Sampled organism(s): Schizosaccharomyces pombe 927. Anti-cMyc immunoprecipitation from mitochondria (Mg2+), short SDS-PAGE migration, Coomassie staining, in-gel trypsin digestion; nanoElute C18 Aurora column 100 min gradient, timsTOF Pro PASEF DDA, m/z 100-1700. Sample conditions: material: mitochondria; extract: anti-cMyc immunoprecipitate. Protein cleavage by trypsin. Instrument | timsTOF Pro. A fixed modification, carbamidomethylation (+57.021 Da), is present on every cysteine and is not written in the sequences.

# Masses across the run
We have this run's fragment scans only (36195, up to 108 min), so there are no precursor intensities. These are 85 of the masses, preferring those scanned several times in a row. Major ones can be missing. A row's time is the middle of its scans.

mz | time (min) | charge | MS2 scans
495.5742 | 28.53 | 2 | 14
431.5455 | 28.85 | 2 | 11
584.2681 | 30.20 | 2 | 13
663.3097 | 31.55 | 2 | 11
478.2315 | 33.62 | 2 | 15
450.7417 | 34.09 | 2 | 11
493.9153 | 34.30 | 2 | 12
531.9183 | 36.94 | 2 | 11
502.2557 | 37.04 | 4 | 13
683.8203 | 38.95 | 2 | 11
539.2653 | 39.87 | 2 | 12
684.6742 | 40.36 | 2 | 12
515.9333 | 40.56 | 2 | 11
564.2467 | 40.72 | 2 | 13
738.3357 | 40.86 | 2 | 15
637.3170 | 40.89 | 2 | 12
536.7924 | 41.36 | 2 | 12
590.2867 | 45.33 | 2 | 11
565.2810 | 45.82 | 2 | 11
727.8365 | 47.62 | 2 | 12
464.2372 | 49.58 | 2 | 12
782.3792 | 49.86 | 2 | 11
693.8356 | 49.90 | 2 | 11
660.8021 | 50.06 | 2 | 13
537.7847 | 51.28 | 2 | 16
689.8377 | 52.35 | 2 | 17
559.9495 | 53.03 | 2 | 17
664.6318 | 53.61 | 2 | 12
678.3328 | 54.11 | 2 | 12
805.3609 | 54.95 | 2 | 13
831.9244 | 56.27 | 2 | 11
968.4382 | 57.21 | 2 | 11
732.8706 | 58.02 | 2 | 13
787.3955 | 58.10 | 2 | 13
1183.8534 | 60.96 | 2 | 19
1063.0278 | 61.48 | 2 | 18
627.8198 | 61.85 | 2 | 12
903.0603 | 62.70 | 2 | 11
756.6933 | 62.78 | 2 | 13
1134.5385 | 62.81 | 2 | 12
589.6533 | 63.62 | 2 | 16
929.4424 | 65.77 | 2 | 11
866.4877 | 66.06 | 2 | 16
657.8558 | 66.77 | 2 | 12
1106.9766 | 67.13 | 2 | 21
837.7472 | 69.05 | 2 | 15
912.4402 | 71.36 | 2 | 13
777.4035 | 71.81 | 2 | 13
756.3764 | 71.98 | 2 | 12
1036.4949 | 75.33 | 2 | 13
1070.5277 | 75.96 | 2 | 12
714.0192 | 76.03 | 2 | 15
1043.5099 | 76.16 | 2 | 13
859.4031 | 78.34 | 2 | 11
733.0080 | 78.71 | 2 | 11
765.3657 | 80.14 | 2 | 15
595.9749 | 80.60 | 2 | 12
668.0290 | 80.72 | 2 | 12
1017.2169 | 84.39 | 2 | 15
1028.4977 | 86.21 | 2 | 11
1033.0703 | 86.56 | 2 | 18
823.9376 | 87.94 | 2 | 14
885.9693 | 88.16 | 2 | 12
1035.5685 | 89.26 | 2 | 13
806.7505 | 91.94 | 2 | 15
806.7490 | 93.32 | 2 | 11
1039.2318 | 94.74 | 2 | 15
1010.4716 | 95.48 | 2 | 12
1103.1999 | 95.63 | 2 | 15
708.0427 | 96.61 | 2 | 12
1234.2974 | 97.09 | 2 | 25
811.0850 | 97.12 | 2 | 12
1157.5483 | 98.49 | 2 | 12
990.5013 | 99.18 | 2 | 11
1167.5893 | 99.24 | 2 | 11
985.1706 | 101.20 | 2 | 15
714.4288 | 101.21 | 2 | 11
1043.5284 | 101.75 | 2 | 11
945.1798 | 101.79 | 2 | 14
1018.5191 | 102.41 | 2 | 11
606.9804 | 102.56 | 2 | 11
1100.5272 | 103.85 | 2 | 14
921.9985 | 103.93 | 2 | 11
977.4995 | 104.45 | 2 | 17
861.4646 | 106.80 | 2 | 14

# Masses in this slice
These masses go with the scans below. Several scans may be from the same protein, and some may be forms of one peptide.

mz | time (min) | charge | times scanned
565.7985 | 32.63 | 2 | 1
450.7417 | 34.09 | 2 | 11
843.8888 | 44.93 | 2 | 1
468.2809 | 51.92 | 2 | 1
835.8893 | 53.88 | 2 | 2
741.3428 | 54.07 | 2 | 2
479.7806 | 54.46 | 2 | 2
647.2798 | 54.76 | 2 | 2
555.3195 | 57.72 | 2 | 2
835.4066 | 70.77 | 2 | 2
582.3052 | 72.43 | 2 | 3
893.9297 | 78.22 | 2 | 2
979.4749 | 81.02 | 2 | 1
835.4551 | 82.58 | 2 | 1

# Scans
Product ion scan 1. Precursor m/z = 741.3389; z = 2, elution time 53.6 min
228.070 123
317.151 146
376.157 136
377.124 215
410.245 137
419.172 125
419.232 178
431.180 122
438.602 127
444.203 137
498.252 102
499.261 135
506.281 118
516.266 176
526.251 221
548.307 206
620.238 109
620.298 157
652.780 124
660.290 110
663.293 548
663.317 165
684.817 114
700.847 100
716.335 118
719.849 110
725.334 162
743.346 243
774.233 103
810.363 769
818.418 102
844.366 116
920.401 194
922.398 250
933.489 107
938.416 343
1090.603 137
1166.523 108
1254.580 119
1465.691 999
Explained peaks: [(419.232, "y4"), (663.293, "y6"), (810.363, "y7"), (938.416, "y8"), (526.251, "y9++"), (1166.523, "y10"), (431.180, "b4"), (920.401, "y8-H2O")]
Proposed sequence: EVSDIQFDETGNK (high)
Protein: FACT complex subunit spt16 (spt16, O94267)

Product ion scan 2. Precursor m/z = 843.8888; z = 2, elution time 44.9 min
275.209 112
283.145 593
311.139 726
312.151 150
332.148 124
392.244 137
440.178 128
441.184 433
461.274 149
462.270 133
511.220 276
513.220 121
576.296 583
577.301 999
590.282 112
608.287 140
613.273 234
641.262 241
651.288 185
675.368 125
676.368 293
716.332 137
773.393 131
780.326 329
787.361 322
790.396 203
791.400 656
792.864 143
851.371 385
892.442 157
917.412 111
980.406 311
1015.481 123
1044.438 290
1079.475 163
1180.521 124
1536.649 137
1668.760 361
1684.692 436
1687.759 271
Explained peaks: [(651.288, "y5"), (780.326, "y6"), (851.371, "y7"), (980.406, "y8"), (1079.475, "y9"), (1180.521, "y10"), (608.287, "b5"), (716.332, "y6-CH4SO"), (787.361, "y7-CH4SO"), (1015.481, "y9-CH4SO"), (590.282, "b5-H2O")]
Proposed sequence: LYTETVEAEQM[Oxidation]SNR (fairly high)
Protein: Nucleoporin nsp1 (nsp1, Q10168)

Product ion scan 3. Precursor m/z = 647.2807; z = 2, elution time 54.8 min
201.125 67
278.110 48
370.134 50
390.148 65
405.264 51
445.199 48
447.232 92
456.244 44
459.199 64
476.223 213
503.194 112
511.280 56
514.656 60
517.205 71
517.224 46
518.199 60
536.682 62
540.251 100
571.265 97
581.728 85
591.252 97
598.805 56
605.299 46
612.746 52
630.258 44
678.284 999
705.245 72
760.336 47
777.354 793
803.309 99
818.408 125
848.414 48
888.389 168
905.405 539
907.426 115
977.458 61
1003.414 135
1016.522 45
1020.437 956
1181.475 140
Explained peaks: [(476.223, "y3"), (591.252, "y4"), (678.284, "y5"), (777.354, "y6"), (905.405, "y7"), (1020.437, "y8"), (517.205, "b4"), (459.199, "y3-NH3"), (760.336, "y6-NH3"), (888.389, "y7-NH3"), (1003.414, "y8-NH3"), (581.728, "y9-H2O++"), (503.194, "internal CDQV")]
Proposed sequence: LCDQVSDWDR (high)
Protein: Nucleoporin nsp1 (nsp1, Q10168)

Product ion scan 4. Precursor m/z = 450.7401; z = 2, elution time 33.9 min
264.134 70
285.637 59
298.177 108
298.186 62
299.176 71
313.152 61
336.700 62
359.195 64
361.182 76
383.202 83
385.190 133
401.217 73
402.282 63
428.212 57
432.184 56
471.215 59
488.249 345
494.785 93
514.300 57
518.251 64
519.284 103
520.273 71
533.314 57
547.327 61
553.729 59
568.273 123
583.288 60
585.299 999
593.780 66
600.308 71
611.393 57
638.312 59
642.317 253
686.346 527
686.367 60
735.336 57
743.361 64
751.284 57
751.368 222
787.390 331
Explained peaks: [(401.217, "y3"), (488.249, "y4"), (585.299, "y5"), (686.346, "y6"), (787.390, "y7"), (383.202, "y3-H2O"), (471.215, "y4-NH3"), (568.273, "y5-NH3"), (385.190, "y7-H2O++"), (298.177, "b3-H2O")]
Proposed sequence: LTTPSPER (high)
Protein: Assembly factor cbp4 (cbp4, Q9USV6)

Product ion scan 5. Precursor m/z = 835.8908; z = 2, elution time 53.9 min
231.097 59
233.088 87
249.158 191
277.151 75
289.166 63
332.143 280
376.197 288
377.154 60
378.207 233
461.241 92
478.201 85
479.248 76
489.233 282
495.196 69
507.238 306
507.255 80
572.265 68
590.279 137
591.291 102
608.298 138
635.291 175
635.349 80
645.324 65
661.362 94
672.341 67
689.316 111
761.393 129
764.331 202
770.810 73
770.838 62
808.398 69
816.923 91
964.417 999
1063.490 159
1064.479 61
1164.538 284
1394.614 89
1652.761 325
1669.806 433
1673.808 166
Compared with scan 2, the neutral mass is about 16.00 Da lighter. Recurring here: scan 2's b5. Moved by the same mass: that scan's y5 to 635.291, y6 to 764.331, y8 to 964.417, y9 to 1063.490.
Explained peaks: [(289.166, "y2"), (376.197, "y3"), (635.291, "y5"), (764.331, "y6"), (964.417, "y8"), (1063.490, "y9"), (1394.614, "y12"), (277.151, "b2"), (378.207, "b3"), (507.238, "b4"), (608.298, "b5"), (1164.538, "b10"), (770.838, "y13-NH3++"), (489.233, "b4-H2O"), (590.279, "b5-H2O"), (249.158, "a2"), (479.248, "a4"), (231.097, "internal TE"), (332.143, "internal TET")]
Proposed sequence: LYTETVEAEQMSNR (high)
Protein: Nucleoporin nsp1 (nsp1, Q10168)

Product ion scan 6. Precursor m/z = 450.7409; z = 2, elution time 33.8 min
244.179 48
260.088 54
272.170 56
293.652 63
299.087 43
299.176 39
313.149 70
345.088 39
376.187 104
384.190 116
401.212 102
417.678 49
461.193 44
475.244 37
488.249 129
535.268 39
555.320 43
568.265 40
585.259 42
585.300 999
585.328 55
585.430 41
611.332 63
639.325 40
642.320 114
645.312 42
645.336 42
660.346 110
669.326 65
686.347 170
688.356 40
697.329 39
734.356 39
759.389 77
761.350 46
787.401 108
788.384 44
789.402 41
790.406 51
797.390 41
Same precursor as scan 4 and at about the same time. Recurring here: that scan's y3, y4, y5, y6 and y7.
Explained peaks: [(401.212, "y3"), (488.249, "y4"), (585.300, "y5"), (686.347, "y6"), (787.401, "y7"), (384.190, "y3-NH3"), (568.265, "y5-NH3"), (669.326, "y6-NH3")]
Proposed sequence: LTTPSPER (high)
Protein: Assembly factor cbp4 (cbp4, Q9USV6)

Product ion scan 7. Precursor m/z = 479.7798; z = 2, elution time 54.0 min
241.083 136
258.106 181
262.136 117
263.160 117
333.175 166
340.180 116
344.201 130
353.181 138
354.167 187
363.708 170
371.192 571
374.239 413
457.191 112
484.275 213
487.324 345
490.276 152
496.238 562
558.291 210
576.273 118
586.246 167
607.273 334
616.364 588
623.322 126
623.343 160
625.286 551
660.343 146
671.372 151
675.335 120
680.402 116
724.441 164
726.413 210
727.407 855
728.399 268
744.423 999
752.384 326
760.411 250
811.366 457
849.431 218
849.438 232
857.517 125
Explained peaks: [(374.239, "y3"), (487.324, "y4"), (616.364, "y5"), (744.423, "y6"), (726.413, "y6-H2O"), (363.708, "y6-H2O++"), (680.402, "b6-H2O"), (353.181, "internal LQE-H2O"), (371.192, "internal LQE"), (484.275, "internal LQEI")]
Proposed sequence: TLQEILNK (high)
Protein: Nucleoporin nsp1 (nsp1, Q10168)
Apparently also in the isolation window: FWEYADK, charge 2, m/z 479.72; its peaks: y3 333.175, y4 496.238, y5 625.286, y6 811.366

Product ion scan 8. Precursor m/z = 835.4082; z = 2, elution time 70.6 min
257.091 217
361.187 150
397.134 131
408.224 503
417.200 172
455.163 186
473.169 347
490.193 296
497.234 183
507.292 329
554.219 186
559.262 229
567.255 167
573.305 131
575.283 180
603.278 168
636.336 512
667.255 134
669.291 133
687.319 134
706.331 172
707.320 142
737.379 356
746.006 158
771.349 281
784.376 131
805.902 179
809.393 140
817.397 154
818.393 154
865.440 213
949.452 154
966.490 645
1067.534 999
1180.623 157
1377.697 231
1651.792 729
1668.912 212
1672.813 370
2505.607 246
Explained peaks: [(408.224, "y3"), (507.292, "y4"), (636.336, "y5"), (737.379, "y6"), (865.440, "y7"), (966.490, "y8"), (1067.534, "y9"), (1180.623, "y10"), (490.193, "b4"), (603.278, "b5"), (575.283, "a5"), (361.187, "internal VFN"), (417.200, "internal STDL")]
Proposed sequence: WSTDLTTQTEVFNK (high)
Protein: Nucleoporin nsp1 (nsp1, Q10168)

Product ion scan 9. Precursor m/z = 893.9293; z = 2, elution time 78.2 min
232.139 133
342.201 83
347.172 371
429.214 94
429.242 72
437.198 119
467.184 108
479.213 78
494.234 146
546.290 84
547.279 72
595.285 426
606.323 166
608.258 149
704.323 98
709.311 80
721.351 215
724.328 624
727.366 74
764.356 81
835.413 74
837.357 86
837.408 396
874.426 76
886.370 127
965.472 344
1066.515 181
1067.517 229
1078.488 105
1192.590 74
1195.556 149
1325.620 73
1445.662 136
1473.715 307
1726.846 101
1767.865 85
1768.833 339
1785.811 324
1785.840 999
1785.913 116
Explained peaks: [(232.139, "y2"), (347.172, "y3"), (494.234, "y4"), (595.285, "y5"), (724.328, "y6"), (837.408, "y7"), (965.472, "y8"), (1066.515, "y9"), (1195.556, "y10"), (1445.662, "y12"), (342.201, "b3"), (429.242, "b4"), (721.351, "b6"), (1192.590, "b10"), (479.213, "internal LDSY"), (1067.517, "y9 13C")]
Proposed sequence: LLDSYETQLETFDGR (high)
Protein: Nucleoporin nsp1 (nsp1, Q10168)

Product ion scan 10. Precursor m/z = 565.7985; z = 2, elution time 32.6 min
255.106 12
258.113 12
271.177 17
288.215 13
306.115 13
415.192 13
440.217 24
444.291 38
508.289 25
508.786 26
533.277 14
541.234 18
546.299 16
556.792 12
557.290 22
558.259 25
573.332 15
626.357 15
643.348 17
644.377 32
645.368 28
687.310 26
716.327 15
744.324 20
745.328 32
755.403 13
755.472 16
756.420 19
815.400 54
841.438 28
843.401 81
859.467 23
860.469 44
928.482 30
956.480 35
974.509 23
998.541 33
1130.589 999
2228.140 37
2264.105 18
Explained peaks: [(444.291, "y4"), (573.332, "y5"), (644.377, "y6"), (859.467, "y8"), (508.289, "y9++"), (558.259, "b5"), (687.310, "b6"), (744.324, "b7"), (843.401, "b8"), (956.480, "b9"), (271.177, "y2-NH3"), (626.357, "y6-H2O"), (755.403, "y7-NH3"), (841.438, "y8-H2O"), (998.541, "y9-NH3"), (255.106, "b2-NH3"), (541.234, "b5-NH3"), (815.400, "a8"), (928.482, "a9"), (556.792, "precursor-H2O++"), (557.290, "precursor-NH3++"), (1130.589, "precursor"), (508.786, "y9++ 13C")]
Proposed sequence: DRSQAEGVLR (high)
Protein: Assembly factor cbp4 (cbp4, Q9USV6)

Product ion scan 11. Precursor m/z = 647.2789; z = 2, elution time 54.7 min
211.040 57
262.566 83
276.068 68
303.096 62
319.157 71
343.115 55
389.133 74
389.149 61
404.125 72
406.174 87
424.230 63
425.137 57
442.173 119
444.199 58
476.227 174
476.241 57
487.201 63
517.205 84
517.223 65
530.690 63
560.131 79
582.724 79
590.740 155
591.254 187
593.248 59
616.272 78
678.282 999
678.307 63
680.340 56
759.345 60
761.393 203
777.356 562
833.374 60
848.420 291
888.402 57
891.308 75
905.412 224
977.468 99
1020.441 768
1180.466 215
The same precursor as scan 3 and at about the same time. The peaks in common include that scan's b4, y3, y4, y5, y6, y7 and y8.
Explained peaks: [(476.227, "y3"), (591.254, "y4"), (678.282, "y5"), (777.356, "y6"), (905.412, "y7"), (1020.441, "y8"), (1180.466, "y9"), (590.740, "y9++"), (389.149, "b3"), (517.205, "b4"), (616.272, "b5"), (759.345, "y6-H2O"), (888.402, "y7-NH3"), (444.199, "y7-H2O++"), (276.068, "internal CD"), (404.125, "internal CDQ")]
Proposed sequence: LCDQVSDWDR (high)
Protein: Nucleoporin nsp1 (nsp1, Q10168)

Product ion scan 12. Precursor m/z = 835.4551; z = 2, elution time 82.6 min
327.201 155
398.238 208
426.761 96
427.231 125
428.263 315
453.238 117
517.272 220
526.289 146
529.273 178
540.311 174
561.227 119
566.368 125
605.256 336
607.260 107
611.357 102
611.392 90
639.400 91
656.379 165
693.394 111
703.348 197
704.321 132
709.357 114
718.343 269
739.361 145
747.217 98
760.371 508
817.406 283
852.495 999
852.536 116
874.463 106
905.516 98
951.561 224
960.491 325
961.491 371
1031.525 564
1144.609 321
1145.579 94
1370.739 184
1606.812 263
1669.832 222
Explained peaks: [(517.272, "y4"), (703.348, "y5"), (760.371, "y6"), (960.491, "y8"), (1031.525, "y9"), (1144.609, "y10"), (327.201, "b3"), (398.238, "b4"), (693.394, "b7-NH3"), (427.231, "internal LNAQ"), (961.491, "y8 13C")]
Proposed sequence: VLNAQLASLGWVENR (high)
Protein: Nucleoporin nsp1 (nsp1, Q10168)
Apparently also in the isolation window: AFEQEIVPVEVPVGR, charge 2, m/z 834.95; its peaks: y4 428.263, b5 605.256, b6 718.343, b7 817.406, y8 852.495, y9 951.561

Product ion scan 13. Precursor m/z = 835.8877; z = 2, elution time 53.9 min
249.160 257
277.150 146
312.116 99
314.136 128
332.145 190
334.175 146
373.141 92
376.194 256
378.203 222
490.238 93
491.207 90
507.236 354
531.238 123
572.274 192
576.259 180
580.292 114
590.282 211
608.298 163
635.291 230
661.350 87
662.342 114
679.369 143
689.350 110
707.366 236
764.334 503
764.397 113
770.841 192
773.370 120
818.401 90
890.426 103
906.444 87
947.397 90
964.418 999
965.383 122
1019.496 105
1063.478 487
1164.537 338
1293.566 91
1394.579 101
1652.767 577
The same precursor as scan 5 and at about the same time. The peaks in common include scan 5's b4, b5, b10, y3, y5, y6, y8 and y9.
Explained peaks: [(376.194, "y3"), (635.291, "y5"), (764.334, "y6"), (964.418, "y8"), (1063.478, "y9"), (1293.566, "y11"), (277.150, "b2"), (378.203, "b3"), (507.236, "b4"), (608.298, "b5"), (707.366, "b6"), (1164.537, "b10"), (947.397, "y8-NH3"), (770.841, "y13-NH3++"), (590.282, "b5-H2O"), (689.350, "b6-H2O"), (818.401, "b7-H2O"), (249.160, "a2"), (580.292, "a5"), (679.369, "a6"), (314.136, "internal TET-H2O"), (332.145, "internal TET")]
Proposed sequence: LYTETVEAEQMSNR (high)
Protein: Nucleoporin nsp1 (nsp1, Q10168)

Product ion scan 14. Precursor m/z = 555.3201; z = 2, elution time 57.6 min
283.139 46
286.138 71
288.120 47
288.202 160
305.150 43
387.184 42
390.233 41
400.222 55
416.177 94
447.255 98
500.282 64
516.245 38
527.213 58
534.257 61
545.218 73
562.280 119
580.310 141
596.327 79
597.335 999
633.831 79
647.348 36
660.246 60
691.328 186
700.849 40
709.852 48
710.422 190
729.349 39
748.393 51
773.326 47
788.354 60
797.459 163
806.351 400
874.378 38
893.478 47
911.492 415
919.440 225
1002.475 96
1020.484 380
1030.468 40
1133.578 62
Explained peaks: [(288.202, "y2"), (500.282, "y4"), (597.335, "y5"), (710.422, "y6"), (797.459, "y7"), (911.492, "y8"), (400.222, "b4"), (580.310, "y5-NH3"), (893.478, "y8-H2O")]
Proposed sequence: VVNSLPPDLR (high)
Protein: Assembly factor cbp4 (cbp4, Q9USV6)

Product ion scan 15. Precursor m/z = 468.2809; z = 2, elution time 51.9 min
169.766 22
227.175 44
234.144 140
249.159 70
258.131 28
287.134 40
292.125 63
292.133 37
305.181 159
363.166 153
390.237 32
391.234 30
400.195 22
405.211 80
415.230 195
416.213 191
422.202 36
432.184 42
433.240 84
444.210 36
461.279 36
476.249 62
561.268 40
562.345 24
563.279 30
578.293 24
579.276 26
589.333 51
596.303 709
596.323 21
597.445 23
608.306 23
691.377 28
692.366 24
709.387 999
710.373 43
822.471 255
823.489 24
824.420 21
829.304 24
Explained peaks: [(709.387, "y6"), (822.471, "y7"), (227.175, "b2"), (390.237, "b3"), (461.279, "b4"), (691.377, "y6-H2O"), (692.366, "y6-NH3")]
Proposed sequence: LLYAARTK (very low)
Protein: Transcription elongation factor spt6 (spt6, Q09915), if the peptide is right

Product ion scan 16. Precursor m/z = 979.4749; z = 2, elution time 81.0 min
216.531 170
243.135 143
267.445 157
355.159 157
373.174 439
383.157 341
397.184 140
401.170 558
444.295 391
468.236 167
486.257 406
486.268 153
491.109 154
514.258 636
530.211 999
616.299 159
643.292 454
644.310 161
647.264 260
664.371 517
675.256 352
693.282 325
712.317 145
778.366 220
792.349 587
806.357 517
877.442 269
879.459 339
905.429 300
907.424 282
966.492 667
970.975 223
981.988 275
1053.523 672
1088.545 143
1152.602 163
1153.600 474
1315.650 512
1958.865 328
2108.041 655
Explained peaks: [(664.371, "y5"), (879.459, "y7"), (966.492, "y8"), (1053.523, "y9"), (1152.602, "y10"), (1315.650, "y11"), (401.170, "b4"), (514.258, "b5"), (643.292, "b6"), (806.357, "b7"), (905.429, "b8"), (383.157, "b4-H2O"), (373.174, "a4"), (486.257, "a5"), (778.366, "a7"), (970.975, "precursor-NH3++"), (243.135, "internal LE")]
Proposed sequence: IDDGLEYVSSSQQELFK (high)
Protein: Nucleoporin nsp1 (nsp1, Q10168)

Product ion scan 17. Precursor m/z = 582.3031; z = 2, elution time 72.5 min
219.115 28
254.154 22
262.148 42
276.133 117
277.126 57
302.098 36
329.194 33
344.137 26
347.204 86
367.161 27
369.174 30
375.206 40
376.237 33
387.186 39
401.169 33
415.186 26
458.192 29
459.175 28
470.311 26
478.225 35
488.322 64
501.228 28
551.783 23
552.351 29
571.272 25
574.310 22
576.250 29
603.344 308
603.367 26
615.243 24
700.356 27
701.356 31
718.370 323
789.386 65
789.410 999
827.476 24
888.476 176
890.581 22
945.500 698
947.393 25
Explained peaks: [(262.148, "y2"), (488.322, "y4"), (603.344, "y5"), (718.370, "y6"), (789.410, "y7"), (888.476, "y8"), (945.500, "y9"), (219.115, "b2"), (276.133, "b3"), (375.206, "b4"), (789.386, "b8"), (470.311, "y4-H2O"), (700.356, "y6-H2O"), (701.356, "y6-NH3"), (302.098, "internal ADD"), (401.169, "internal VADD")]
Proposed sequence: AFGVADDILSR (high)
Protein: Nucleoporin nsp1 (nsp1, Q10168)

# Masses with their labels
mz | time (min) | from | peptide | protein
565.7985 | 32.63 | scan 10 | DRSQAEGVLR | cbp4
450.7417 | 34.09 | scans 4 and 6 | LTTPSPER | cbp4
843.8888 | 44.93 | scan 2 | LYTETVEAEQM[Oxidation]SNR | nsp1
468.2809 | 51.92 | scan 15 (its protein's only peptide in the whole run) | LLYAARTK (only a guess) | spt6, if the peptide is right (rests on one peptide)
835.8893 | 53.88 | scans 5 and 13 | LYTETVEAEQMSNR | nsp1
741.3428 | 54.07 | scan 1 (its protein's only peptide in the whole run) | EVSDIQFDETGNK | spt16 (rests on one peptide)
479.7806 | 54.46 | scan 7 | TLQEILNK | nsp1
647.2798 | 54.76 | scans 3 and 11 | LCDQVSDWDR | nsp1
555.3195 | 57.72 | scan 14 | VVNSLPPDLR | cbp4
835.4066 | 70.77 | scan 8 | WSTDLTTQTEVFNK | nsp1
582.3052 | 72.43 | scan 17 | AFGVADDILSR | nsp1
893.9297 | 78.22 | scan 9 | LLDSYETQLETFDGR | nsp1
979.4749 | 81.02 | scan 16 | IDDGLEYVSSSQQELFK | nsp1
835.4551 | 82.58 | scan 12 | VLNAQLASLGWVENR | nsp1

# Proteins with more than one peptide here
- Scans 2, 3, 5, 7, 8, 9, 11, 12, 13, 16 and 17: 8 peptides of Nucleoporin nsp1 (nsp1, Q10168). These scans cover residues 423-454, 466-511, 523-533 and 564-578 of its 598 residues.
- Scans 4, 6, 10 and 14: 3 peptides of Assembly factor cbp4 (cbp4, Q9USV6). These scans cover residues 24-41 and 50-59 of its 72 residues.